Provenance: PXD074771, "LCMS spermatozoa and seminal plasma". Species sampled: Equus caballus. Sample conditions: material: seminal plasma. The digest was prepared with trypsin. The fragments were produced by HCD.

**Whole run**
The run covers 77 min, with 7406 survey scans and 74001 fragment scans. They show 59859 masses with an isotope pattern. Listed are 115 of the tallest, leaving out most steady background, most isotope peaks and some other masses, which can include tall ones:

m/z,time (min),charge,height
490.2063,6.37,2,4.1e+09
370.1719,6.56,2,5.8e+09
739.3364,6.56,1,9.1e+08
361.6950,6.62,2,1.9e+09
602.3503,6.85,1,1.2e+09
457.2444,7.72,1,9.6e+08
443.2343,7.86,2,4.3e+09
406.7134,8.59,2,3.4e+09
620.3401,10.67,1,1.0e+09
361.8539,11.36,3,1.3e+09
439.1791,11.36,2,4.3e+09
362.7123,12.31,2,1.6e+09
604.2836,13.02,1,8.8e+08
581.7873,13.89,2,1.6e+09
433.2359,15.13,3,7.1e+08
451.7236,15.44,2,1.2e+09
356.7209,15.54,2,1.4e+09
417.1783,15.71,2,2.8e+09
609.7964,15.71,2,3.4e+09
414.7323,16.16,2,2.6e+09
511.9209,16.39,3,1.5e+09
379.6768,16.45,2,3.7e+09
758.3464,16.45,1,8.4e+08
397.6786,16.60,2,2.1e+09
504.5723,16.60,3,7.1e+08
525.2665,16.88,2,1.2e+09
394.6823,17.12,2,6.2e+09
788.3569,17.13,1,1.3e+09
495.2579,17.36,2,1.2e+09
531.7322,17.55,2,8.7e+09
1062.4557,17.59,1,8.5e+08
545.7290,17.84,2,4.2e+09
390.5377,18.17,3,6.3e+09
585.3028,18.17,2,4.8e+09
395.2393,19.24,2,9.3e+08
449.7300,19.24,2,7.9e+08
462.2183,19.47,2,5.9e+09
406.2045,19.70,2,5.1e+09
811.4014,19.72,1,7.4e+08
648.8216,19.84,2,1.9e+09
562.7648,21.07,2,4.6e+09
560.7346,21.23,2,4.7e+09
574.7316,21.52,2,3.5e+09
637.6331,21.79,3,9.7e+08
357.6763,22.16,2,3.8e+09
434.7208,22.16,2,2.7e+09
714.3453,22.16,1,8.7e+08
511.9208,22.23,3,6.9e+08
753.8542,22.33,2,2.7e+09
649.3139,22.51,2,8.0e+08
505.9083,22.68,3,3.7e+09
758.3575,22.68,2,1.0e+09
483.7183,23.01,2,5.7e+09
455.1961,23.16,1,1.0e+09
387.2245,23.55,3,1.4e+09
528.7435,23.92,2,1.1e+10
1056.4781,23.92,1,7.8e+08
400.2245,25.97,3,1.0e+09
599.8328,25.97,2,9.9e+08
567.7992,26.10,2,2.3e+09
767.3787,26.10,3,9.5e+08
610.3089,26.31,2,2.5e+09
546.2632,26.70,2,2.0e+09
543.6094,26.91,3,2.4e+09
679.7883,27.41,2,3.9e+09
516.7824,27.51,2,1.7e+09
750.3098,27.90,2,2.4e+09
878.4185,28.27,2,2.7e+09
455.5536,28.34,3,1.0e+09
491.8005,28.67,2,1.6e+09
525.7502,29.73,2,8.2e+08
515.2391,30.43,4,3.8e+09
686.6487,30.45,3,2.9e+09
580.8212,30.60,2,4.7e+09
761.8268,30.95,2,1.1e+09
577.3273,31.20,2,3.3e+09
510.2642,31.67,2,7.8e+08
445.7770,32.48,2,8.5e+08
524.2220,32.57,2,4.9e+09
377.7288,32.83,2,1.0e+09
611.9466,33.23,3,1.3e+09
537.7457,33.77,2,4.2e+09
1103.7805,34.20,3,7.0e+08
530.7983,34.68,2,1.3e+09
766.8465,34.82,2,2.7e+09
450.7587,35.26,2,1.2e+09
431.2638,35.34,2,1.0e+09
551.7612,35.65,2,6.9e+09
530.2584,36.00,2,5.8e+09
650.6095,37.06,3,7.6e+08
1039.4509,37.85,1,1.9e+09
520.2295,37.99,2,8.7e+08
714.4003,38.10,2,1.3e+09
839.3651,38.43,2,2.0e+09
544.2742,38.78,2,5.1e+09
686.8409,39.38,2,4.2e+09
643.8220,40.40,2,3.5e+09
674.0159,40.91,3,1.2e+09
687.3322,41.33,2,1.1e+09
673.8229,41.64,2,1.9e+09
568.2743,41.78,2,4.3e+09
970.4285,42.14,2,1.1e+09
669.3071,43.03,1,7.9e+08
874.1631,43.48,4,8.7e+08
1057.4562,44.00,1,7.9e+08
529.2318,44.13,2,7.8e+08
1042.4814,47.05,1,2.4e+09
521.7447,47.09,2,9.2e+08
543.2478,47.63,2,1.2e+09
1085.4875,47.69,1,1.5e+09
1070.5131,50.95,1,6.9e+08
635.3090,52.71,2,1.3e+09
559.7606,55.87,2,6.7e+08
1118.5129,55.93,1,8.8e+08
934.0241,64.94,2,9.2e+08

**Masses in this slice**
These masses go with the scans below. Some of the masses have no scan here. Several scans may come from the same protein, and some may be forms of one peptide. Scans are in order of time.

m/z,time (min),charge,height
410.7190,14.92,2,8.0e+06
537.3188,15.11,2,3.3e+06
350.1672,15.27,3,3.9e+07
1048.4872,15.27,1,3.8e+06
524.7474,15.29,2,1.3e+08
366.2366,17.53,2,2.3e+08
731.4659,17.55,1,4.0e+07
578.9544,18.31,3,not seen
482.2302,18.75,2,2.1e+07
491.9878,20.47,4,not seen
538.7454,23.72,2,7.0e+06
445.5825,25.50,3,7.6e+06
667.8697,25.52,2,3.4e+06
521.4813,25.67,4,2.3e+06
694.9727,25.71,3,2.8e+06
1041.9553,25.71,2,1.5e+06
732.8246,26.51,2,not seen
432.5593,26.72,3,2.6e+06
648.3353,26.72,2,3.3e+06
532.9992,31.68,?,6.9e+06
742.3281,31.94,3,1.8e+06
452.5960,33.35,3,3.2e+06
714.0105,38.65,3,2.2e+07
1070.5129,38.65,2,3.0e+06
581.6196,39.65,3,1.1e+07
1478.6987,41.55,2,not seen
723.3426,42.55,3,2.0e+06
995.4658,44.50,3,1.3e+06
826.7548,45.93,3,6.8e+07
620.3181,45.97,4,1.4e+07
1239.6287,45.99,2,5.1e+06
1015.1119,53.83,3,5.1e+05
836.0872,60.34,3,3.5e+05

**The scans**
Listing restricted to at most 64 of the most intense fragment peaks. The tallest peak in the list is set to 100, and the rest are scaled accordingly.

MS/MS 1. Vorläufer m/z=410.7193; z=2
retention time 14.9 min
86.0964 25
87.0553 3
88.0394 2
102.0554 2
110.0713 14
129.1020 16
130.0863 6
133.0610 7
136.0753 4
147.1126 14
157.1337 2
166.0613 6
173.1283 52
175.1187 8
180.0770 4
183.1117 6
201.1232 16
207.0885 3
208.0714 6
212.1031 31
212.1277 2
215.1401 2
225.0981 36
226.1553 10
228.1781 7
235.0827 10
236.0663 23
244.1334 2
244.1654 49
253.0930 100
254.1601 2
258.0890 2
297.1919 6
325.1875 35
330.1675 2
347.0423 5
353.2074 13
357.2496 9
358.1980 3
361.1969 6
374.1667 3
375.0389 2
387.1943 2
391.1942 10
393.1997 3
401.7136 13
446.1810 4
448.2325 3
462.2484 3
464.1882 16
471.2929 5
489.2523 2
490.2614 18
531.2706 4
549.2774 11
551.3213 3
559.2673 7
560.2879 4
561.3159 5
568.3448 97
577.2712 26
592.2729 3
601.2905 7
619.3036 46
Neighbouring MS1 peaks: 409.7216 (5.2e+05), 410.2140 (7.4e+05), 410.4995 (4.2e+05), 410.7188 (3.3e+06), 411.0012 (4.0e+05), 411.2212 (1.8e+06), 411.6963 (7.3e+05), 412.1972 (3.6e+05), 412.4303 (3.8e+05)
Ions assigned: immonium L/I = 86.0964, immonium N = 87.0553, a1 = 88.0394, immonium H = 110.0713, y1-H2O = 129.1020, y1-NH3 = 130.0863, y1 = 147.1126, internal-PN = 212.1031, a2 = 225.0981, y2-H2O = 226.1553, b2-H2O = 235.0827, y2 = 244.1654, b2 = 253.0930, internal-PNL = 325.1875, y6 2+ = 353.2074, y3 = 357.2496, precursor-H2O 2+ = 401.7136, b4-H2O = 446.1810, internal-HPNL = 462.2484, b4 = 464.1882, y4 = 471.2929, a5 = 549.2774, y5-NH3 = 551.3213, b5-H2O = 559.2673, y5 = 568.3448, b5 = 577.2712
Peptide matches:
1) DHPNLPK (confidence 0.99)

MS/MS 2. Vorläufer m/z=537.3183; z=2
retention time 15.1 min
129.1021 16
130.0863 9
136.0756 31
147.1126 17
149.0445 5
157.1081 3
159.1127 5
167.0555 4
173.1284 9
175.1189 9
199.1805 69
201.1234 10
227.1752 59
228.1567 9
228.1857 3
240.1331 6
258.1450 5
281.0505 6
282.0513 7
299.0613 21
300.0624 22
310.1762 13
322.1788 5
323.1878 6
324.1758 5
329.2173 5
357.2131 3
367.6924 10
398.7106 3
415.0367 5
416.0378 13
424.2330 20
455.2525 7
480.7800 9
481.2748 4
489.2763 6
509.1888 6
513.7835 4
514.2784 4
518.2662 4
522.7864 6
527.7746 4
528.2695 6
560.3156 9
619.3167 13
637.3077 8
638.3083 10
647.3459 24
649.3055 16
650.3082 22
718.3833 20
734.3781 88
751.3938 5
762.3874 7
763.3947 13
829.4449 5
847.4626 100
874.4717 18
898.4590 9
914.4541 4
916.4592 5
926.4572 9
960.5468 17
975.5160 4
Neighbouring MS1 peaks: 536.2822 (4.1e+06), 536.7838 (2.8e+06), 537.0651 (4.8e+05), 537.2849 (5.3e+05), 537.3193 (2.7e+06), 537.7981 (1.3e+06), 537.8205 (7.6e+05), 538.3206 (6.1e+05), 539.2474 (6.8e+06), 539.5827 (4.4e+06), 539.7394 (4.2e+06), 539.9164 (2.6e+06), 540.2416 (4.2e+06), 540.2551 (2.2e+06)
Ions assigned: y1-H2O = 157.1081, internal-LS-CO = 173.1284, y1 = 175.1189, a2 = 199.1805, internal-LS = 201.1234, b2 = 227.1752, y5 2+ = 324.1758, y6 2+ = 367.6924, y7 2+ = 424.2330, y8 2+ = 480.7800, y3 = 489.2763, y4 = 560.3156, y5 = 647.3459, y6 = 734.3781, y7-H2O = 829.4449, y7 = 847.4626, y8 = 960.5468
Peptide matches:
1) ILLSSAK[+57.0215]ER (confidence 0.65)
2) ILLSSAKE[+57.0215]R (confidence 0.10)

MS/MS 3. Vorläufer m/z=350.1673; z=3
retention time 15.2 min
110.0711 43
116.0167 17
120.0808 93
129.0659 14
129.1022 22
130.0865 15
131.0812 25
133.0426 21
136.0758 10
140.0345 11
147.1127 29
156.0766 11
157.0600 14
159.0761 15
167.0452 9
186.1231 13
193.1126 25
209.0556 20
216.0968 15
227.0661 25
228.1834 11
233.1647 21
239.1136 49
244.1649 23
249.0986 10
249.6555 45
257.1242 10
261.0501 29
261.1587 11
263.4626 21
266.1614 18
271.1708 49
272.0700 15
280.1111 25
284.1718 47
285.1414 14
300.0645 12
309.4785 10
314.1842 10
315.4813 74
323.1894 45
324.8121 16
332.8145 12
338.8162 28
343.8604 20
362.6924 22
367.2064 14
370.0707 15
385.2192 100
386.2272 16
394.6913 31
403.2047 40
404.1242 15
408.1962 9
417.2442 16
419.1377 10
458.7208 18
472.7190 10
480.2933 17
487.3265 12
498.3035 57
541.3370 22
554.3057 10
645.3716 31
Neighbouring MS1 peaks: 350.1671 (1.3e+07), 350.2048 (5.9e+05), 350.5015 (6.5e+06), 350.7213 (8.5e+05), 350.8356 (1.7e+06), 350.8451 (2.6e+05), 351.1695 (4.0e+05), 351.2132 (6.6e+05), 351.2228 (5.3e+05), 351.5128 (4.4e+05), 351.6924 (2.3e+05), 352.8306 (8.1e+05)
Ions assigned: immonium H = 110.0711, immonium F = 120.0808, y1-H2O = 129.1022, y1-NH3 = 130.0865, immonium C(cam) = 133.0426, y1 = 147.1127, y3 2+ = 193.1126, a2 = 216.0968, b2-NH3 = 227.0661, internal-FL-CO = 233.1647, internal-TH = 239.1136, y4 2+ = 249.6555, internal-FL = 261.1587, y2-H2O = 266.1614, y2 = 284.1718, y5-H2O 2+ = 314.1842, y5 2+ = 323.1894, y3-H2O = 367.2064, y3 = 385.2192, y6-NH3 2+ = 394.6913, y6 2+ = 403.2047, b3 = 404.1242, y7-H2O 2+ = 458.7208, y4-H2O = 480.2933, y4 = 498.3035, y5 = 645.3716
Peptide matches:
1) NEC[+57.0215]FLTHK (confidence 0.99)

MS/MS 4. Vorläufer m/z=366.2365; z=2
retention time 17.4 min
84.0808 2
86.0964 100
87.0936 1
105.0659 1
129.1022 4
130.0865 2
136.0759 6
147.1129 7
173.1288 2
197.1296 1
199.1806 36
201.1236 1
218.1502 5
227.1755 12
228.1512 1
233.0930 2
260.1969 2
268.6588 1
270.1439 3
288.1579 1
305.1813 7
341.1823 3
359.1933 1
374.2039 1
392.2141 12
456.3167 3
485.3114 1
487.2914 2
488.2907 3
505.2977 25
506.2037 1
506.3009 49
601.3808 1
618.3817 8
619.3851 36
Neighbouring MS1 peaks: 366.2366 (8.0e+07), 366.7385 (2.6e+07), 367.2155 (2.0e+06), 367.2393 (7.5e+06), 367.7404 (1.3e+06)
Ions assigned: immonium K-NH3 = 84.0808, immonium L/I = 86.0964, y1-H2O = 129.1022, y1-NH3 = 130.0865, y1 = 147.1129, a2 = 199.1806, y2-NH3 = 201.1236, y2 = 218.1502, b2 = 227.1755, y3-NH3 = 288.1579, y3 = 305.1813, internal-LSSA = 359.1933, y4-H2O = 374.2039, y4 = 392.2141, y5-H2O = 487.2914, y5 = 505.2977, y6 = 618.3817
Peptide matches:
1) ILLSSAK (confidence 0.99)

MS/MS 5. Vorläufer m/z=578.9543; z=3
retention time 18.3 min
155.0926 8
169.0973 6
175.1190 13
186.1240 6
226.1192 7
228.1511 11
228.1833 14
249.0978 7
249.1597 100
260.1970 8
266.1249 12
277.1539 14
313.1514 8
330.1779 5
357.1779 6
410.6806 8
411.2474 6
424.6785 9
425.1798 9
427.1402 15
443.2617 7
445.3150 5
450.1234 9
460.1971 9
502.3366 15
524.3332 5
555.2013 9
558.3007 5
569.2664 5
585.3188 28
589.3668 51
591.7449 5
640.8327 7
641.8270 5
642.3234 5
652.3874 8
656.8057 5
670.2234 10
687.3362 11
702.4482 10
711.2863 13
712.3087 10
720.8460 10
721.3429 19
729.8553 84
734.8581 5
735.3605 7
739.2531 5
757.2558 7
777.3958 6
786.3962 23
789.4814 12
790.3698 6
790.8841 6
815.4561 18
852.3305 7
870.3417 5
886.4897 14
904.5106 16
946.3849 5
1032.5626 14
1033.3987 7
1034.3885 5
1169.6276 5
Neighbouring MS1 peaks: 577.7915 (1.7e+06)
Ions assigned: a2 = 249.1597, y2 = 260.1970, internal-HQ = 266.1249, b2 = 277.1539, internal-SGK[+57.0215] = 330.1779, internal-C[+57.0215]EH = 427.1402, internal-ISGK[+57.0215] = 443.2617, y3 = 445.3150, y4 = 502.3366, internal-C[+57.0215]EHQ = 555.2013, y10 2+ = 585.3188, y5 = 589.3668, y11-H2O 2+ = 640.8327, y6 = 702.4482, y12-H2O 2+ = 720.8460, y12-NH3 2+ = 721.3429, y12 2+ = 729.8553, y13-H2O 2+ = 777.3958, y13 2+ = 786.3962, y7 = 789.4814, y8-H2O = 886.4897, y8 = 904.5106, b7 = 946.3849, y9 = 1032.5626, b8 = 1033.3987, y10 = 1169.6276
Peptide matches:
1) YIC[+57.0215]EHQDSISGK[+57.0215]LK (confidence 0.75)
2) YIC[+57.0215]EHQDSISGKLK[+57.0215] (confidence 0.10)

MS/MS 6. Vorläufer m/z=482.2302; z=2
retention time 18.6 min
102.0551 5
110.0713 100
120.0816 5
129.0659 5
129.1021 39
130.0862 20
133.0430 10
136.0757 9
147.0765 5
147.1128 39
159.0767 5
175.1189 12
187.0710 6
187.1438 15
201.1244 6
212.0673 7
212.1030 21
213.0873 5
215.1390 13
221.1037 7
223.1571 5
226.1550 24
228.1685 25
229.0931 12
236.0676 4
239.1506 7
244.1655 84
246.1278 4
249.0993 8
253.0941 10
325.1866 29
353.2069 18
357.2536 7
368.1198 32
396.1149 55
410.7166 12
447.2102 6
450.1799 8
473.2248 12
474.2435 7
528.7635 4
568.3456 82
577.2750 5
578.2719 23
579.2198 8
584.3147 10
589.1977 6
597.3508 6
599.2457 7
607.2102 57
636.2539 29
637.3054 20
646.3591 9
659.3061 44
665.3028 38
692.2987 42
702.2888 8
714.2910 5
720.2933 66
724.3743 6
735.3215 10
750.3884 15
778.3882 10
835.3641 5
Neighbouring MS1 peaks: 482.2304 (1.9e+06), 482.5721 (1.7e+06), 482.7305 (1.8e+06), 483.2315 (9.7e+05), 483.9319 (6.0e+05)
Compared with scan 1, the neutral mass is about 143.02 Da heavier. Recurring here: scan 1's y1, y2, y3, y5 and y6 2+. Moved by the same mass: that scan's b2 to 396.1149 (b3 here), b4 to 607.2102 (b5 here), b5 to 720.2933 (b6 here).
Ions assigned: immonium H = 110.0713, y1-H2O = 129.1021, y1-NH3 = 130.0862, y1 = 147.1128, internal-PN = 212.1030, y2-H2O = 226.1550, y2 = 244.1655, internal-DH = 253.0941, internal-PNL = 325.1866, y6 2+ = 353.2069, y3 = 357.2536, a3 = 368.1198, b3 = 396.1149, y7 2+ = 410.7166, precursor-H2O 2+ = 473.2248, y5 = 568.3456, a5 = 579.2198, b5-H2O = 589.1977, b5 = 607.2102, a6 = 692.2987, b6-H2O = 702.2888, b6 = 720.2933
Peptide matches:
1) [+27.9949]-DDHPNLPK (confidence 0.90)

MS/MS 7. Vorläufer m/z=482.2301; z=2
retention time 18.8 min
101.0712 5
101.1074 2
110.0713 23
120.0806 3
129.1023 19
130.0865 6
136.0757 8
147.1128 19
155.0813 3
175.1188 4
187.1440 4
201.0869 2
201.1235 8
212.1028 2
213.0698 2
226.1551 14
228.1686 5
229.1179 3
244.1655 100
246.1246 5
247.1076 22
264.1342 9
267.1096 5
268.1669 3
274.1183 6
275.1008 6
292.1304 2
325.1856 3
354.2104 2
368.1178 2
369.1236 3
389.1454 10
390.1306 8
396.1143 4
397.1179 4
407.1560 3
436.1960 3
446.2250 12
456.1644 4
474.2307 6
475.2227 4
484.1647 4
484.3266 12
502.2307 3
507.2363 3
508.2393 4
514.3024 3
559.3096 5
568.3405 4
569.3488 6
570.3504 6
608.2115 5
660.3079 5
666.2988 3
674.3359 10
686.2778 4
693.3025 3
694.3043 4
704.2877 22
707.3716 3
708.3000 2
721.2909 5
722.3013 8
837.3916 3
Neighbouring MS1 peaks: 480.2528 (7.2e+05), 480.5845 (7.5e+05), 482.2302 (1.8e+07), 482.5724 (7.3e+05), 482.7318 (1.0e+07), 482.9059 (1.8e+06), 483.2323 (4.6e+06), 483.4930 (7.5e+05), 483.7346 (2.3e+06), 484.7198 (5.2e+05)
Ions assigned: immonium K = 101.1074, immonium H = 110.0713, y1-H2O = 129.1023, y1-NH3 = 130.0865, y1 = 147.1128, y2-H2O = 226.1551, y2 = 244.1655, internal-PNL = 325.1856, a3 = 368.1178, b3 = 396.1143, y5 = 568.3405
Peptide matches:
1) [+27.9949]-DDHPNLPK (confidence 0.25)

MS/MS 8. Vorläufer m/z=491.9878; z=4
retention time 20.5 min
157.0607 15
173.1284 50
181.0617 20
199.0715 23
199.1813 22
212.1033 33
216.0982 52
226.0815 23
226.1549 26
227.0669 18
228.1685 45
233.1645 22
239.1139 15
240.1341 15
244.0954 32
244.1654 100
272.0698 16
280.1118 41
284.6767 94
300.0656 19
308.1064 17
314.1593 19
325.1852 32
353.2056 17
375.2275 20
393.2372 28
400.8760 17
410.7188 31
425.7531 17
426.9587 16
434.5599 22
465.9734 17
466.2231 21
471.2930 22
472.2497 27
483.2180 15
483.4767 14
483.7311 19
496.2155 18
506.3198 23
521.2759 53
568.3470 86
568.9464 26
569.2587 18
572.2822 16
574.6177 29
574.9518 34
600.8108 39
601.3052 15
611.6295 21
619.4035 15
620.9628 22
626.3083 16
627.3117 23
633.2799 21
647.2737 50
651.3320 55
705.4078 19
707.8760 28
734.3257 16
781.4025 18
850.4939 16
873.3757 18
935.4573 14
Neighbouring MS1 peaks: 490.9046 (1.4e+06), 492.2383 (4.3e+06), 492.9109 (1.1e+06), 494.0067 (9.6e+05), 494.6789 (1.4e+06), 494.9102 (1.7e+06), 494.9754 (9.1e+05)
Relative to scan 3, the neutral mass is about 916.44 Da heavier. Shifted by that mass, divided by the ion's charge: scan 3's y3 2+ to 651.3320 (y11 2+ here), y4 2+ to 707.8760 (y12 2+ here), y5 2+ to 781.4025 (y13 2+ here).
Ions assigned: internal-PN = 212.1033, a2 = 216.0982, b2-H2O = 226.0815, y2-H2O = 226.1549, b2-NH3 = 227.0669, internal-TH = 239.1139, b2 = 244.0954, y2 = 244.1654, internal-C[+57.0215]F-CO = 280.1118, y5 2+ = 284.6767, internal-C[+57.0215]F = 308.1064, internal-PNL = 325.1852, y6 2+ = 353.2056, y10 3+ = 400.8760, y7 2+ = 410.7188, y11 3+ = 434.5599, y4 = 471.2930, y12 3+ = 472.2497, internal-HKDD = 496.2155, y13 3+ = 521.2759, y5 = 568.3470, y14 3+ = 574.6177, y14 3+ iso1 = 574.9518, y10 2+ = 600.8108, y11 2+ = 651.3320, y6 = 705.4078, y12 2+ = 707.8760, y13 2+ = 781.4025, y8 = 935.4573
Peptide matches:
1) NEC[+57.0215]FLTHKDDHPNLPK (confidence 0.99)

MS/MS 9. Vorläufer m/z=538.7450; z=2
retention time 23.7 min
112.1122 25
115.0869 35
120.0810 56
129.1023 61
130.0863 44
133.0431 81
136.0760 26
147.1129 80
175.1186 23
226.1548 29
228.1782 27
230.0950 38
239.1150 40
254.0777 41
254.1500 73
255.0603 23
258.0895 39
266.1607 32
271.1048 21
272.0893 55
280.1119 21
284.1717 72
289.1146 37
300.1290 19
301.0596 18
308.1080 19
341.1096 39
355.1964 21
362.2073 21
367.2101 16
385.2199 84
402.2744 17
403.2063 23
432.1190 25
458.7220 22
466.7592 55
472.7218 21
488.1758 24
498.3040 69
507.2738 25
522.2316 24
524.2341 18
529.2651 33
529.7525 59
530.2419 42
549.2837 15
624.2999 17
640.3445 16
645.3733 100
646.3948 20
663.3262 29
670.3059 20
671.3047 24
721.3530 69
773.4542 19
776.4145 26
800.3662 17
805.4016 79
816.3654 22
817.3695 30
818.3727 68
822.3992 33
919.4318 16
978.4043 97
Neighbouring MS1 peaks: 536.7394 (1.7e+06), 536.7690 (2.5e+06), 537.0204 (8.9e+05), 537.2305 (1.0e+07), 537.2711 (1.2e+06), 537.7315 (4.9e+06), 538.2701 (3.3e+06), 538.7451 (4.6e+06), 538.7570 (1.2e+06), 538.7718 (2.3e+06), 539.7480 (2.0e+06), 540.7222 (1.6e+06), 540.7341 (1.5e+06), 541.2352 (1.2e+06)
Against scan 3, the neutral mass is about 28.00 Da heavier. Shared peaks include that scan's y1, y2, y3, y4, y5 and y6 2+. Moved by the same mass: that scan's b3 to 432.1190.
Ions assigned: immonium F = 120.0810, y1-H2O = 129.1023, y1-NH3 = 130.0863, immonium C(cam) = 133.0431, y1 = 147.1129, b2-H2O = 254.0777, b2-NH3 = 255.0603, y2-H2O = 266.1607, b2 = 272.0893, y2 = 284.1717, internal-FLT = 362.2073, y3-H2O = 367.2101, y3 = 385.2199, y6 2+ = 403.2063, b3 = 432.1190, y7-H2O 2+ = 458.7220, y4 = 498.3040, y5 = 645.3733, y6 = 805.4016
Peptide matches:
1) [+27.9949]-NEC[+57.0215]FLTHK (confidence 0.85)

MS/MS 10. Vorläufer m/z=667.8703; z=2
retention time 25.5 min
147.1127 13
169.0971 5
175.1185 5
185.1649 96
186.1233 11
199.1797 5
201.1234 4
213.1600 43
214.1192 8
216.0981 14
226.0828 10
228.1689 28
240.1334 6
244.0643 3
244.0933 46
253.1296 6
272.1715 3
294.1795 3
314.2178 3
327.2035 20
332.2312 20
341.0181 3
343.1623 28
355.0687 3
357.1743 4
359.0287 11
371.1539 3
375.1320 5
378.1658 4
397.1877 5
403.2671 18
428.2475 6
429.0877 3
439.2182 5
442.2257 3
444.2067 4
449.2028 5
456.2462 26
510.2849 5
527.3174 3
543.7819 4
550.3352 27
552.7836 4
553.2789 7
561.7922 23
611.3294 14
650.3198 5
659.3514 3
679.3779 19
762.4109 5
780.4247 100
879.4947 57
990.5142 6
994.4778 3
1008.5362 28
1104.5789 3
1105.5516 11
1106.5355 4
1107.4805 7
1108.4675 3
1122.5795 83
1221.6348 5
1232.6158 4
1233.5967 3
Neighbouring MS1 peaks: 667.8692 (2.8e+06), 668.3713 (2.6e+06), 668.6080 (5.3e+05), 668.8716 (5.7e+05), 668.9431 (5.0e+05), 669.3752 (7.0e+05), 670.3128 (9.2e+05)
Ions assigned: y1 = 147.1127, a2 = 185.1649, internal-VN-CO = 186.1233, internal-VT = 201.1234, b2 = 213.1600, internal-VN = 214.1192, internal-NE-CO = 216.0981, internal-NE-H2O = 226.0828, internal-NE = 244.0933, y2-H2O = 314.2178, b3 = 327.2035, y2 = 332.2312, internal-VNE = 343.1623, internal-TEF = 378.1658, y3 = 403.2671, a4 = 428.2475, b4-NH3 = 439.2182, internal-NEVT = 444.2067, internal-TEFA = 449.2028, b4 = 456.2462, y4 = 550.3352, y9-H2O 2+ = 552.7836, y9-NH3 2+ = 553.2789, y9 2+ = 561.7922, y10 2+ = 611.3294, precursor-NH3 2+ = 659.3514, y5 = 679.3779, y6-H2O = 762.4109, y6 = 780.4247, y7 = 879.4947, y8 = 1008.5362, y9-H2O = 1104.5789, y9-NH3 = 1105.5516, y9 = 1122.5795
Peptide matches:
1) LVNEVTEFAK[+57.0215]K (confidence 0.90)

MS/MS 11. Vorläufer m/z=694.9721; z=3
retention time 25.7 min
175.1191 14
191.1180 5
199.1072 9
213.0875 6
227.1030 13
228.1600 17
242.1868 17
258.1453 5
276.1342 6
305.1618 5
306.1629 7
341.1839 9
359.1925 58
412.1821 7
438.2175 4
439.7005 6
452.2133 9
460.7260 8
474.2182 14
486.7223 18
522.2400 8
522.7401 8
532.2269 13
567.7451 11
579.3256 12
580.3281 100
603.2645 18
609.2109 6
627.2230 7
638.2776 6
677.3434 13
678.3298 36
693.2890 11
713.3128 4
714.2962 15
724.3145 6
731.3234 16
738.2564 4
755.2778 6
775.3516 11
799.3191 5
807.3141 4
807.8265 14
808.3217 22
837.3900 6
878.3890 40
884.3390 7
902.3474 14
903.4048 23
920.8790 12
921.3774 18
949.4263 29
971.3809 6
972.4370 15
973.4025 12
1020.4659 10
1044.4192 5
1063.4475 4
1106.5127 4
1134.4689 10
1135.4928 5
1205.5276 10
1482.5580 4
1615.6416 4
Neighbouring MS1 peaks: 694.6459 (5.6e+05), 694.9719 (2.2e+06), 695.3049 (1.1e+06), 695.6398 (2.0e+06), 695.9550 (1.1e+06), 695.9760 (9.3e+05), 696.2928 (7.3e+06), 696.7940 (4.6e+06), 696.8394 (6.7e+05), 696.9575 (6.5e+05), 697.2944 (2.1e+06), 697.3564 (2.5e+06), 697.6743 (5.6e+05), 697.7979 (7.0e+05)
Ions assigned: internal-PE-CO = 199.1072, internal-DP = 213.0875, internal-PE = 227.1030, b2 = 242.1868, internal-FQ = 276.1342, y3-H2O = 341.1839, y3 = 359.1925, y7 2+ = 439.7005, b8 2+ = 452.2133, y4 = 474.2182, b9 2+ = 532.2269, b10 2+ = 567.7451, y5 = 603.2645, y6-H2O = 713.3128, y6-NH3 = 714.2962, y6 = 731.3234, b7 = 775.3516, y14-H2O 2+ = 799.3191, y14 2+ = 808.3217, y7 = 878.3890, b8 = 903.4048, y16 2+ = 921.3774, y8 = 949.4263, y9 = 1020.4659, b9 = 1063.4475, b10 = 1134.4689, b11 = 1205.5276, y14 = 1615.6416
Peptide matches:
1) LKPEPDAQC[+57.0215]AAFQEDPDK + an aluminium ion in place of three protons (+23.958 Da) (site open) (confidence 0.90)

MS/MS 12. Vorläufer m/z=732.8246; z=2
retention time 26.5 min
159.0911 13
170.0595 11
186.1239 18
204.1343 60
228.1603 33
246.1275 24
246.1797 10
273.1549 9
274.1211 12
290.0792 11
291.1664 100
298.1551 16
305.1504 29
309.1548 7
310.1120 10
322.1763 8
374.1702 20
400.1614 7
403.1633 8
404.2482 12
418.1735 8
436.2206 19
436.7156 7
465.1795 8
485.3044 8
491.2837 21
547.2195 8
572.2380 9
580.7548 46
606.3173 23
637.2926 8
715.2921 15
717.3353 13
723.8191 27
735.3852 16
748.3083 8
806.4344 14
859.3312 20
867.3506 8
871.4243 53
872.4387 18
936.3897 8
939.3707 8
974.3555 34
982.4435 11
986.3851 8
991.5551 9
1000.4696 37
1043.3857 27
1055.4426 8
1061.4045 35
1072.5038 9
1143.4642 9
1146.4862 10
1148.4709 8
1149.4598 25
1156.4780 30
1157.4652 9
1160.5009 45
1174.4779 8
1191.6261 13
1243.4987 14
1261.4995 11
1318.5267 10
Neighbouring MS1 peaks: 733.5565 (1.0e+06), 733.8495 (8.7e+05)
Ions assigned: y2-H2O = 186.1239, y2 = 204.1343, internal-IC[+57.0215]-CO = 246.1275, y3-H2O = 273.1549, internal-IC[+57.0215] = 274.1211, internal-C[+57.0215]E = 290.0792, y3 = 291.1664, b2 = 305.1504, internal-IC[+57.0215]E = 403.1633, y4 = 404.2482, y8 2+ = 436.2206, b3 = 465.1795, y5 = 491.2837, y10-NH3 2+ = 572.2380, y10 2+ = 580.7548, y6 = 606.3173, y11 2+ = 637.2926, y7-NH3 = 717.3353, precursor-H2O 2+ = 723.8191, b6 = 859.3312, y8 = 871.4243, b7 = 974.3555, y9-H2O = 982.4435, y9 = 1000.4696, b8-H2O = 1043.3857, b8 = 1061.4045, y10-NH3 = 1143.4642, a9 = 1146.4862, b9-H2O = 1156.4780, b9-NH3 = 1157.4652, y10 = 1160.5009, b9 = 1174.4779, b10-H2O = 1243.4987, b10 = 1261.4995, b11 = 1318.5267
Peptide matches:
1) [+27.9949]-YIC[+57.0215]EHQDSISGK (confidence 0.70)

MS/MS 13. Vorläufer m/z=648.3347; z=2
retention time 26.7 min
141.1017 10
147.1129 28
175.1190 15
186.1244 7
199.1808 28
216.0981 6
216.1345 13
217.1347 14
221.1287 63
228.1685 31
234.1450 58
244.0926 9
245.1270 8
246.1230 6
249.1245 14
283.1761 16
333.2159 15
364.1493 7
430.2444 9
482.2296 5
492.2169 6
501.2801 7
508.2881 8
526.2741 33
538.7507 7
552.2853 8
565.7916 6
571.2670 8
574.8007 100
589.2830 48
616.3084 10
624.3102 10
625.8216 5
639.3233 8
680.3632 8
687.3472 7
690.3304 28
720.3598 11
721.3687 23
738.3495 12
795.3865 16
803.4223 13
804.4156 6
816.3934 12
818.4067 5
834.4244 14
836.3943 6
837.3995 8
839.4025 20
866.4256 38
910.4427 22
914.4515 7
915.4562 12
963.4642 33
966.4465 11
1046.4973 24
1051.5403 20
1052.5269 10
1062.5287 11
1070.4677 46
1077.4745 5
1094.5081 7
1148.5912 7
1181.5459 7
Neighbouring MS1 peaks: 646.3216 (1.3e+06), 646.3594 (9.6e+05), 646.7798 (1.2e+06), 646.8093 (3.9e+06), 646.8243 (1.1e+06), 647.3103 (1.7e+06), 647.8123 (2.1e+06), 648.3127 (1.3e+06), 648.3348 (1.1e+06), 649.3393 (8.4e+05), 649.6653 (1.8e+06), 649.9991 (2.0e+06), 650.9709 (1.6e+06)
Ions assigned: y1 = 147.1129, y2-H2O = 216.1345, a2 = 217.1347, y2 = 234.1450, b2 = 245.1270, internal-PK[+57.0215] = 283.1761, y3 = 333.2159, b3 = 430.2444, b8 2+ = 482.2296, b4 = 501.2801, y9 2+ = 526.2741, y10-H2O 2+ = 565.7916, y10 2+ = 574.8007, b5 = 616.3084, precursor-H2O 2+ = 639.3233, y6 = 680.3632, internal-PK[+57.0215]ADFA = 687.3472, y7 = 795.3865, b7-H2O = 816.3934, b7 = 834.4244, y8 = 866.4256, b8 = 963.4642, y9 = 1051.5403, b9 = 1062.5287, y10 = 1148.5912
Peptide matches:
1) FPK[+57.0215]ADFAEVSK (confidence 0.90)

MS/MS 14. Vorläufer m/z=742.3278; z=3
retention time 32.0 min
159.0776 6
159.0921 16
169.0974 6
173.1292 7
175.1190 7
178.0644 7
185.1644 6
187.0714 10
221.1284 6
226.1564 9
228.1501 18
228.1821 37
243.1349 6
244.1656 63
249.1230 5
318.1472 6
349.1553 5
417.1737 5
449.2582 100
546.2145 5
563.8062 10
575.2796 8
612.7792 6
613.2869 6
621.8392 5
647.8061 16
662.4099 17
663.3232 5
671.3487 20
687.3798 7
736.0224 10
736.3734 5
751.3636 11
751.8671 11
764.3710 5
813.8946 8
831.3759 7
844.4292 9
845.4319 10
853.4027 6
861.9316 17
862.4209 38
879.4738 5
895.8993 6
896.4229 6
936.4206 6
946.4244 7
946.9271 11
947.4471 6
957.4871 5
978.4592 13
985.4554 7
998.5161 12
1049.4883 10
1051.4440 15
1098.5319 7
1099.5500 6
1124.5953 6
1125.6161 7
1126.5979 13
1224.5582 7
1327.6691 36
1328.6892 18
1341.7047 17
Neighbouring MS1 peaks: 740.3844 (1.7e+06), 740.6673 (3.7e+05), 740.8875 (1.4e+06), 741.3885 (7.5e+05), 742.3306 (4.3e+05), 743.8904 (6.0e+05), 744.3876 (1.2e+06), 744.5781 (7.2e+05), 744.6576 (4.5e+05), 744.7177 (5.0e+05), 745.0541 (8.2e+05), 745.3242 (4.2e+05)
Ions assigned: a2 = 159.0776, b2 = 187.0714, y2-H2O = 226.1564, y2 = 244.1656, b4-H2O = 417.1737, b5-H2O = 546.2145, y12 2+ = 671.3487, y6 = 687.3798, y13 2+ = 751.3636, y13 2+ iso1 = 751.8671, y14 2+ = 831.3759, y15 2+ = 895.8993, y16 2+ = 946.4244, y16 2+ iso1 = 946.9271, y12 = 1341.7047
Peptide matches:
1) ADFTEC[+57.0215]C[+57.0215]PADDK[+57.0215]AGC[+57.0215]LIPK (confidence 0.35)

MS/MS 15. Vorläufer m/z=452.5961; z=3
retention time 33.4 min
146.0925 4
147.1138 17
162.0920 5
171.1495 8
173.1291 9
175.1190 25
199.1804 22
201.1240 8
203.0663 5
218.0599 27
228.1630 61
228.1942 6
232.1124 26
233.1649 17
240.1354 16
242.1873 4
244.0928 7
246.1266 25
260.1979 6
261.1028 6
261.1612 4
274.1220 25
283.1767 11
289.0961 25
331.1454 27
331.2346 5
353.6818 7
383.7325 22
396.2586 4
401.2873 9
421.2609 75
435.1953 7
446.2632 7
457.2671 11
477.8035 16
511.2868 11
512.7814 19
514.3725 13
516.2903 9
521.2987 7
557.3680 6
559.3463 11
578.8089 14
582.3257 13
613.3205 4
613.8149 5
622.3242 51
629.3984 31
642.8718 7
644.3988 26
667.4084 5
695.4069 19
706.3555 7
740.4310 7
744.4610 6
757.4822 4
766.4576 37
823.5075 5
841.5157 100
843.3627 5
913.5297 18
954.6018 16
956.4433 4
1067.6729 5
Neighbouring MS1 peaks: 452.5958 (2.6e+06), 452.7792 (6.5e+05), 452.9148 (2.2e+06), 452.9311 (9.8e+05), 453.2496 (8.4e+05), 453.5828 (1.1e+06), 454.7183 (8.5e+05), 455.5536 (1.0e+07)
Ions assigned: y1 = 147.1138, y2-H2O = 242.1873, y2 = 260.1979, a3 = 261.1028, b3 = 289.0961, internal-GC[+57.0215]L = 331.1454, y3 = 331.2346, internal-IPK[+57.0215] = 396.2586, y7 2+ = 421.2609, y4 = 446.2632, y8 2+ = 477.8035, internal-PK[+57.0215]LD = 511.2868, y5 = 559.3463, internal-PK[+57.0215]LDA = 582.3257, y11 2+ = 642.8718, internal-PK[+57.0215]LDAL = 695.4069, y6 = 744.4610, y7-H2O = 823.5075, y7 = 841.5157, y8 = 954.6018, y9 = 1067.6729
Peptide matches:
1) AGC[+57.0215]LIPK[+57.0215]LDALK (confidence 0.90)

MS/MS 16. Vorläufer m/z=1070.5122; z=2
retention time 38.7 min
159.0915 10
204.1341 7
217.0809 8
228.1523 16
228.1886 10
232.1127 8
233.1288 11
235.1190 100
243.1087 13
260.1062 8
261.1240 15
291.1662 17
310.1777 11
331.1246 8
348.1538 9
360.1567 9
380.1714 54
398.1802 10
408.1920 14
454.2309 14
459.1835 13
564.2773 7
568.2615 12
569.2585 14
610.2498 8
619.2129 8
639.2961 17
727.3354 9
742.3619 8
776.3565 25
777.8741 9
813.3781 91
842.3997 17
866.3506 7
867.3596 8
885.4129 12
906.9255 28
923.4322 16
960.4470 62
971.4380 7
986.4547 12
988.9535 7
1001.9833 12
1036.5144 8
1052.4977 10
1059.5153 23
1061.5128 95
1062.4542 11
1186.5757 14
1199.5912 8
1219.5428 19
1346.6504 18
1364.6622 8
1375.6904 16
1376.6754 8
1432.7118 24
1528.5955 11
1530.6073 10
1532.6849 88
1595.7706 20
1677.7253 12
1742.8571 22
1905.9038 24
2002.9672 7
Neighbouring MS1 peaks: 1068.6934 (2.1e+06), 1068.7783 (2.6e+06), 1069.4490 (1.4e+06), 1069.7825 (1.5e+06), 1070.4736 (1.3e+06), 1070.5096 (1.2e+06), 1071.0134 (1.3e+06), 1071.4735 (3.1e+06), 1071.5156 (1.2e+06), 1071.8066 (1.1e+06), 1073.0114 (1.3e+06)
Ions assigned: internal-PY-CO = 233.1288, b2 = 235.1190, internal-PY = 261.1240, y2 = 310.1777, b3-H2O = 380.1714, b3 = 398.1802, internal-PYF = 408.1920, y4 = 568.2615, y5 = 639.2961, b12-H2O 2+ = 742.3619, y6 = 776.3565, b13-H2O 2+ = 777.8741, b14-H2O 2+ = 842.3997, b15-H2O 2+ = 906.9255, y7 = 923.4322, y16 2+ = 1001.9833, y8 = 1036.5144, precursor-H2O 2+ = 1061.5128, b10-H2O = 1199.5912, b11-H2O = 1346.6504, b11 = 1364.6622, y11 = 1375.6904, y12 = 1432.7118, y13 = 1595.7706, y14 = 1742.8571, y15 = 1905.9038, y16 = 2002.9672
Peptide matches:
1) HPYFYGPELLFHAEEYK (confidence 0.99)

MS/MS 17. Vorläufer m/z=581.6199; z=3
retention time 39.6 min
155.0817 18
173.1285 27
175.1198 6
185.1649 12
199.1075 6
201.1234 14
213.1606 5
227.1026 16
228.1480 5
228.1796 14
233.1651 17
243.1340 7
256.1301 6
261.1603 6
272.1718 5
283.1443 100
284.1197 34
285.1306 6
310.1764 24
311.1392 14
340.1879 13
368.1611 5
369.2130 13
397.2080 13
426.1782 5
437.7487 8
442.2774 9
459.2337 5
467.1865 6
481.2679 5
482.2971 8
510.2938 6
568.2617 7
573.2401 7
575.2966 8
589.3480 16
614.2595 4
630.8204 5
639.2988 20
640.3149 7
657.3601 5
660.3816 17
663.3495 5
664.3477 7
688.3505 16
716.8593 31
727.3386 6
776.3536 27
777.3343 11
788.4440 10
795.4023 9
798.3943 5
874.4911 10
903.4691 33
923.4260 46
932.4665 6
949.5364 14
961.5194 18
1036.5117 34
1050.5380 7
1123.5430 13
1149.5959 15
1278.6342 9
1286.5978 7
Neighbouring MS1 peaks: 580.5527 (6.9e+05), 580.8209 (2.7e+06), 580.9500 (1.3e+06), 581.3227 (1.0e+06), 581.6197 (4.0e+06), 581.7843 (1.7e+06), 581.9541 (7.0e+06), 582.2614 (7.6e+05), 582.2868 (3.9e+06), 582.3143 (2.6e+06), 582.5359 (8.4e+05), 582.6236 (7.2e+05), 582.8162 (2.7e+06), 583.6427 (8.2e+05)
Compared with scan 16, the neutral mass is about 397.17 Da lighter. Recurring here: that scan's y2, y4, y5, y6, y7 and y8.
Ions assigned: internal-GP = 155.0817, internal-PE-CO = 199.1075, internal-PE = 227.1026, internal-LF-CO = 233.1651, internal-EL = 243.1340, internal-LF = 261.1603, a2 = 283.1443, y2 = 310.1764, b2 = 311.1392, internal-PEL = 340.1879, b3 = 368.1611, internal-GPEL = 397.2080, y11 3+ = 459.2337, internal-HAEE = 467.1865, y4 = 568.2617, y9 2+ = 575.2966, y10-H2O 2+ = 630.8204, y5 = 639.2988, y11 2+ = 688.3505, y12 2+ = 716.8593, y6 = 776.3536, y13 2+ = 798.3943, y7 = 923.4260, y8 = 1036.5117, y9 = 1149.5959, y10 = 1278.6342
Peptide matches:
1) FYGPELLFHAEEYK (confidence 0.99)

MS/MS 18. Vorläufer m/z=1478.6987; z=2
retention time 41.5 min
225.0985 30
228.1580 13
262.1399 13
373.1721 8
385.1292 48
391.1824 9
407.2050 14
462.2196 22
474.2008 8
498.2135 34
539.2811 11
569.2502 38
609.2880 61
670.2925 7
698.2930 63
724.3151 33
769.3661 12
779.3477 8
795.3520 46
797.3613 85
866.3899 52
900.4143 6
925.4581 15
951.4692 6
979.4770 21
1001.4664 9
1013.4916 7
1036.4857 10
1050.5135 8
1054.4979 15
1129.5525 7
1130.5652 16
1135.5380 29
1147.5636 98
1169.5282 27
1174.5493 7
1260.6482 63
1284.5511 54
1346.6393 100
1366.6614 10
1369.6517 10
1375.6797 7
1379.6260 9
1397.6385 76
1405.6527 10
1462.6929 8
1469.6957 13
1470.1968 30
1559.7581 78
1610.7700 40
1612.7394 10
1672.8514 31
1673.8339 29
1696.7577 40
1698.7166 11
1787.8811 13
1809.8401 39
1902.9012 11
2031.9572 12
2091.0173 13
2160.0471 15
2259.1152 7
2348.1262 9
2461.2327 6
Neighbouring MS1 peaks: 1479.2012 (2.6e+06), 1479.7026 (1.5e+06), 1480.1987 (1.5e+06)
Ions assigned: b2 = 225.0985, y2 = 262.1399, y3-H2O = 373.1721, b3 = 385.1292, y3 = 391.1824, y4 = 462.2196, internal-C[+57.0215]IAE = 474.2008, b4 = 498.2135, internal-PALAAD = 539.2811, b5 = 569.2502, y5 = 609.2880, b6 = 698.2930, y6 = 724.3151, a7 = 769.3661, b7-H2O = 779.3477, y7 = 795.3520, b7 = 797.3613, y8 = 866.3899, b8 = 925.4581, y9 = 979.4770, b9-H2O = 1036.4857, y10 = 1050.5135, b9 = 1054.4979, y11-H2O = 1129.5525, y11 = 1147.5636, b10 = 1169.5282, b22 2+ = 1174.5493, y12 = 1260.6482, b11 = 1284.5511, y25 2+ = 1366.6614, a12 = 1369.6517, y13 = 1375.6797, b12-H2O = 1379.6260, b12 = 1397.6385, b26 2+ = 1405.6527, precursor-H2O 2+ = 1469.6957, precursor-NH3 2+ = 1470.1968, y15 = 1559.7581, y16 = 1672.8514, b15 = 1696.7577, y17 = 1787.8811, b16 = 1809.8401, y18 = 1902.9012, y19 = 2031.9572, b19 = 2091.0173, y20 = 2160.0471, y21 = 2259.1152, b22 = 2348.1262
Peptide matches:
1) SHC[+57.0215]IAEVKEDDLPSDLPALAADFAEDK (confidence 0.99)

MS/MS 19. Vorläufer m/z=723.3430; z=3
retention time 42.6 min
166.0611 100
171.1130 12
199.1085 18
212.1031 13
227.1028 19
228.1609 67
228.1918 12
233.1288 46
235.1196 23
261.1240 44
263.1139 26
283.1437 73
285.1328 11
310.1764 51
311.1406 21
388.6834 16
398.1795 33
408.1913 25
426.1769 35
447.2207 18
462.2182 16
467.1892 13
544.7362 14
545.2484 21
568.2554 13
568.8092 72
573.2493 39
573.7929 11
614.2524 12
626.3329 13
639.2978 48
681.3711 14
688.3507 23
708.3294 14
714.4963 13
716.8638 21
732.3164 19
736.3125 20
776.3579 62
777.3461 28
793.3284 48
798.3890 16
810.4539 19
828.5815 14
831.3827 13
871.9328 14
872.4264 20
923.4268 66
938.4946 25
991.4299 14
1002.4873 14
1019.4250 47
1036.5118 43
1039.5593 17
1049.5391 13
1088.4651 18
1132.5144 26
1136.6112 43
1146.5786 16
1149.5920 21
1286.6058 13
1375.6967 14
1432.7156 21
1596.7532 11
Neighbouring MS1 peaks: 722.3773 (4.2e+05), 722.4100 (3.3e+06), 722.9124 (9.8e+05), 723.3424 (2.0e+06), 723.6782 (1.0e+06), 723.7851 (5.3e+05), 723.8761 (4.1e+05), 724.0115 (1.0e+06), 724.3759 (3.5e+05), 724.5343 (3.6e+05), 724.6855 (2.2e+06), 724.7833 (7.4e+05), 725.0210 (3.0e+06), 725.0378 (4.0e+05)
Against scan 16, the neutral mass is about 28.00 Da heavier. The peaks in common include that scan's y2, y4, y5, y6, y7, y8, y11 and y12. Shifted by that mass: scan 16's b2 to 263.1139, b3 to 426.1769.
Ions assigned: b1 = 166.0611, internal-PE-CO = 199.1085, internal-PE = 227.1028, internal-PY-CO = 233.1288, a2 = 235.1196, internal-PY = 261.1240, b2 = 263.1139, internal-YF-CO = 283.1437, internal-FH = 285.1328, y2 = 310.1764, internal-YF = 311.1406, y6 2+ = 388.6834, a3 = 398.1795, internal-PYF = 408.1913, b3 = 426.1769, y7 2+ = 462.2182, internal-HAEE = 467.1892, a4 = 545.2484, y4 = 568.2554, b4 = 573.2493, y5 = 639.2978, y11 2+ = 688.3507, y12 2+ = 716.8638, b5 = 736.3125, y6 = 776.3579, b6 = 793.3284, y13 2+ = 798.3890, y14 2+ = 871.9328, y7 = 923.4268, a8 = 991.4299, b8 = 1019.4250, y8 = 1036.5118, b9 = 1132.5144, y9 = 1149.5920, y11 = 1375.6967, y12 = 1432.7156
Peptide matches:
1) [+27.9949]-HPYFYGPELLFHAEEYK (confidence 0.80)

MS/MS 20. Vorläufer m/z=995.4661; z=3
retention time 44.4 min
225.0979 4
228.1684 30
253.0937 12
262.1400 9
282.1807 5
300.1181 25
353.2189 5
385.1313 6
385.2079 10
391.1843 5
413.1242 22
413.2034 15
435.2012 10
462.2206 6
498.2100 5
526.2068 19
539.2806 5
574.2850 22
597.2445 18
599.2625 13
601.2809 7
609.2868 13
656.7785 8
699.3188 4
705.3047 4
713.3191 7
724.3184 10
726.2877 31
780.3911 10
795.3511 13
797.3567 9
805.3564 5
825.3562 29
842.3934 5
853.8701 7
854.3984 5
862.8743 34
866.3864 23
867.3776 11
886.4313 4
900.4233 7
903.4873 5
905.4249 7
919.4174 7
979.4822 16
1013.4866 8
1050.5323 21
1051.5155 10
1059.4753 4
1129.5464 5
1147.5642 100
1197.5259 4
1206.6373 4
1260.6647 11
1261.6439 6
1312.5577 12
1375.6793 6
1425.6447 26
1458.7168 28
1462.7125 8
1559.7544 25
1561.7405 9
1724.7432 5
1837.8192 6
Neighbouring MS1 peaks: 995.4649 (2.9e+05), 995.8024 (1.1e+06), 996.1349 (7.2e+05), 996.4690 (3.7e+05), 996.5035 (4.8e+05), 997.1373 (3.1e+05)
Against scan 18, this peptide measures about 27.99 Da heavier. Shared peaks include scan 18's y6, y7, y8, y9, y11, y12, y13 and y15. Shifted by that mass: that scan's b2 to 253.0937, b3 to 413.1242, b4 to 526.2068, b5 to 597.2445, b6 to 726.2877.
Ions assigned: a2 = 225.0979, b2 = 253.0937, y2 = 262.1400, internal-LPA = 282.1807, internal-PSD = 300.1181, internal-PALA = 353.2189, a3 = 385.1313, y3 = 391.1843, b3 = 413.1242, internal-DLPS = 413.2034, y4 = 462.2206, a4 = 498.2100, b4 = 526.2068, internal-PALAAD = 539.2806, y11 2+ = 574.2850, b5 = 597.2445, b10 2+ = 599.2625, y5 = 609.2868, b11 2+ = 656.7785, b12 2+ = 713.3191, y6 = 724.3184, b6 = 726.2877, y15 2+ = 780.3911, y7 = 795.3511, a7 = 797.3567, b14 2+ = 805.3564, b7 = 825.3562, b15-H2O 2+ = 853.8701, b15 2+ = 862.8743, y8 = 866.3864, b16 2+ = 919.4174, y9 = 979.4822, y11-H2O = 1129.5464, y11 = 1147.5642, b10 = 1197.5259, y12 = 1260.6647, b11 = 1312.5577, y13 = 1375.6793, b12 = 1425.6447, y14 = 1462.7125, y15 = 1559.7544, b15 = 1724.7432, b16 = 1837.8192
Peptide matches:
1) [+27.9949]-SHC[+57.0215]IAEVKEDDLPSDLPALAADFAEDK (confidence 0.80)
2) S[+27.9949]HC[+57.0215]IAEVKEDDLPSDLPALAADFAEDK (confidence 0.05)

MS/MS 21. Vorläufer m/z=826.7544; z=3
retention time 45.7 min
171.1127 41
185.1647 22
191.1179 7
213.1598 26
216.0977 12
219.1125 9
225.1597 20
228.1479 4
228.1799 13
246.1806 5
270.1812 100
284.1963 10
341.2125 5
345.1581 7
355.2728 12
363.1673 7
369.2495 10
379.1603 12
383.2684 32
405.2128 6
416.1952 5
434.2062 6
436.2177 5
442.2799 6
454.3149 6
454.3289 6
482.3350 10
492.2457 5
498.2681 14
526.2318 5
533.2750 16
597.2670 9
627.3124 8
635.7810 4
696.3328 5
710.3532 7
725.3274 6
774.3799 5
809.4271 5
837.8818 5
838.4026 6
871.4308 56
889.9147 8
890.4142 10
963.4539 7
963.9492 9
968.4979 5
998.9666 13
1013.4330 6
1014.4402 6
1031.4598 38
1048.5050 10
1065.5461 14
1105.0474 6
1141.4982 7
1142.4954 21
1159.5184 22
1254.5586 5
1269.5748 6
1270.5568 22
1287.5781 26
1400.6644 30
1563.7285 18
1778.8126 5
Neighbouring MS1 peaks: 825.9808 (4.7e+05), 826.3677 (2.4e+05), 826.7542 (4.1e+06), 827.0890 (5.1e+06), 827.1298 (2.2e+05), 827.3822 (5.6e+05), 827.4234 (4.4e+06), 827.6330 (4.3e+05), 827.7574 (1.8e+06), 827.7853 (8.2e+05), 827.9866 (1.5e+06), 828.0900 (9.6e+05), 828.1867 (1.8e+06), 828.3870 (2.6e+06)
Ions assigned: b2 = 171.1127, internal-LV-CO = 185.1647, internal-AF-CO = 191.1179, internal-LV = 213.1598, internal-SQ = 216.0977, internal-AF = 219.1125, y2 = 246.1806, b3 = 270.1812, internal-LVA = 284.1963, internal-FSQ-H2O = 345.1581, a4 = 355.2728, internal-FSQ = 363.1673, internal-SQY = 379.1603, b4 = 383.2684, internal-QYL = 405.2128, internal-AFSQ = 434.2062, y7 2+ = 436.2177, b5 = 482.3350, internal-SQYL = 492.2457, y4 = 498.2681, internal-FSQY = 526.2318, internal-QYLQ = 533.2750, y5 = 627.3124, y10-NH3 2+ = 635.7810, internal-PFEDHV = 725.3274, y6 = 774.3799, y13-NH3 2+ = 837.8818, y7 = 871.4308, y14 2+ = 889.9147, y14 2+ iso1 = 890.4142, y15 2+ = 963.4539, y15 2+ iso1 = 963.9492, y16 2+ = 998.9666, y8-NH3 = 1014.4402, y8 = 1031.4598, y17 2+ = 1048.5050, y18 2+ = 1105.0474, y9-H2O = 1141.4982, y9-NH3 = 1142.4954, y9 = 1159.5184, y10-H2O = 1269.5748, y10-NH3 = 1270.5568, y10 = 1287.5781, y11 = 1400.6644, y12 = 1563.7285, y14 = 1778.8126
Peptide matches:
1) GLVLVAFSQYLQQC[+57.0215]PFEDHVK (confidence 0.99)

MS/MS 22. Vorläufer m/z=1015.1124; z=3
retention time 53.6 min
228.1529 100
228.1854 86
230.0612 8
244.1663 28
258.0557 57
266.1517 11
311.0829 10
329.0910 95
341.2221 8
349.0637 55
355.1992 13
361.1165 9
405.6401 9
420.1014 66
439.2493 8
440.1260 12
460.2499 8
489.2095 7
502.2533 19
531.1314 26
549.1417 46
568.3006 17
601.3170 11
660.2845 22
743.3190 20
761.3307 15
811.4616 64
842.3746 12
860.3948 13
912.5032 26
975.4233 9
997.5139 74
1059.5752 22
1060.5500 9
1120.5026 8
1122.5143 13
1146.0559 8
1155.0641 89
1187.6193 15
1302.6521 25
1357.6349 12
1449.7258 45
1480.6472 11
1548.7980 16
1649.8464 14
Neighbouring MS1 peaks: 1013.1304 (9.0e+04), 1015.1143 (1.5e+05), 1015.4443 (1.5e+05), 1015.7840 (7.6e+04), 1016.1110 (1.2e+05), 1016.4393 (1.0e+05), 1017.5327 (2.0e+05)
Ions assigned: y2 = 244.1663, internal-PPA = 266.1517, b2 = 349.0637, y3-H2O = 355.1992, internal-C[+57.0215]AE = 361.1165, b3 = 420.1014, y4 = 502.2533, b4-H2O = 531.1314, b4 = 549.1417, internal-PLVEE = 568.3006, y5 = 601.3170, internal-PPAC[+57.0215]YA = 660.2845, y7 = 811.4616, y8 = 912.5032, y9 = 1059.5752, y20-H2O 2+ = 1146.0559, y20 2+ = 1155.0641, y10 = 1187.6193, y11 = 1302.6521, y12 = 1449.7258, y13 = 1548.7980, y14 = 1649.8464
Peptide matches:
1) [+27.9949]-C[+57.0215]C[+57.0215]AEADPPAC[+57.0215]YATVFDQFTPLVEEPK (confidence 0.90)

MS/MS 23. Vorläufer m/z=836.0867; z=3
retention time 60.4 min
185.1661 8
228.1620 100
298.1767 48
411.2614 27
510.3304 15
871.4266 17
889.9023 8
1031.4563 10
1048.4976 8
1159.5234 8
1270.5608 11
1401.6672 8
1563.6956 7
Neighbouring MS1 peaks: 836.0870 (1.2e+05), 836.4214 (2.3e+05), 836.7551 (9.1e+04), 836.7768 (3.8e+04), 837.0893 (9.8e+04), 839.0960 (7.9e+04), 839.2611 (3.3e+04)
Ions assigned: b3 = 298.1767, b4 = 411.2614, b5 = 510.3304, y7 = 871.4266, y14 2+ = 889.9023, y8 = 1031.4563, y17 2+ = 1048.4976, y9 = 1159.5234, y10-NH3 = 1270.5608, y12 = 1563.6956
Peptide matches:
1) [+27.9949]-GLVLVAFSQYLQQC[+57.0215]PFEDHVK (confidence 0.40)

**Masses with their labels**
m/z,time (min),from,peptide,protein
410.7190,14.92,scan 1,DHPNLPK,ALB
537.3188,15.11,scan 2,ILLSSAK[+57.0215]ER (uncertain),"ALB, if the peptide is right"
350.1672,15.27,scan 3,NEC[+57.0215]FLTHK,ALB
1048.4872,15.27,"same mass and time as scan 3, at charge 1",NEC[+57.0215]FLTHK,ALB
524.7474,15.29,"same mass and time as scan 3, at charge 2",NEC[+57.0215]FLTHK,ALB
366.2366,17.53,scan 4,ILLSSAK,ALB
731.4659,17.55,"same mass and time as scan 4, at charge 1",ILLSSAK,ALB
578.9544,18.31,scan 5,YIC[+57.0215]EHQDSISGK[+57.0215]LK (site uncertain),ALB
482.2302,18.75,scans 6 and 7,[+27.9949]-DDHPNLPK,ALB
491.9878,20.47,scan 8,NEC[+57.0215]FLTHKDDHPNLPK,ALB
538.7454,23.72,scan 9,[+27.9949]-NEC[+57.0215]FLTHK,ALB
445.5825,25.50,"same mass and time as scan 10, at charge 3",LVNEVTEFAK[+57.0215]K,ALB
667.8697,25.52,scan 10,LVNEVTEFAK[+57.0215]K,ALB
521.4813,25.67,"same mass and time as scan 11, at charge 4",LKPEPDAQC[+57.0215]AAFQEDPDK + an aluminium ion in place of three protons (+23.958 Da) (site open),ALB
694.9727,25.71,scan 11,"LKPEPDAQC[+57.0215]AAFQEDPDK plus an aluminium ion in place of three protons (+23.958 Da), site not determined",ALB
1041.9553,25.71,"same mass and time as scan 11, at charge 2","LKPEPDAQC[+57.0215]AAFQEDPDK, carrying an aluminium ion in place of three protons (+23.958 Da) at an undetermined site",ALB
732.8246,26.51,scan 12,[+27.9949]-YIC[+57.0215]EHQDSISGK (uncertain),"ALB, if the peptide is right"
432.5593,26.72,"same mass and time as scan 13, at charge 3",FPK[+57.0215]ADFAEVSK,ALB
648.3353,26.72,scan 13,FPK[+57.0215]ADFAEVSK,ALB
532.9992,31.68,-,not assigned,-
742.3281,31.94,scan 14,ADFTEC[+57.0215]C[+57.0215]PADDK[+57.0215]AGC[+57.0215]LIPK (only a guess),"a variant or close relative of ALB, if the peptide is right"
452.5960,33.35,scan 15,AGC[+57.0215]LIPK[+57.0215]LDALK,a variant or close relative of ALB
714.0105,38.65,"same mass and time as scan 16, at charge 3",HPYFYGPELLFHAEEYK,ALB
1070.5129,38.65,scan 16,HPYFYGPELLFHAEEYK,ALB
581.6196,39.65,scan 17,FYGPELLFHAEEYK,ALB
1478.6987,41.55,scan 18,SHC[+57.0215]IAEVKEDDLPSDLPALAADFAEDK,ALB
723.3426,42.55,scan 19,[+27.9949]-HPYFYGPELLFHAEEYK (uncertain),"ALB, if the peptide is right"
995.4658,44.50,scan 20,[+27.9949]-SHC[+57.0215]IAEVKEDDLPSDLPALAADFAEDK (site uncertain),ALB
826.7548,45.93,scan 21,GLVLVAFSQYLQQC[+57.0215]PFEDHVK,ALB
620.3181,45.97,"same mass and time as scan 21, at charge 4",GLVLVAFSQYLQQC[+57.0215]PFEDHVK,ALB
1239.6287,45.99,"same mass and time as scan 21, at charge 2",GLVLVAFSQYLQQC[+57.0215]PFEDHVK,ALB
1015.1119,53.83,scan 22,[+27.9949]-C[+57.0215]C[+57.0215]AEADPPAC[+57.0215]YATVFDQFTPLVEEPK,a variant or close relative of ALB
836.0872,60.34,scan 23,[+27.9949]-GLVLVAFSQYLQQC[+57.0215]PFEDHVK (only a guess),"ALB, if the peptide is right"

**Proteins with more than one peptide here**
- Scans 1, 3, 4, 5, 6, 8, 9, 10, 11, 13, 15, 16, 17, 18, 20, 21 and 22: 15 peptides of Albumin (ALB, P35747) or of its close relatives. Scans 2, 7, 12, 14, 19 and 23 may belong here too.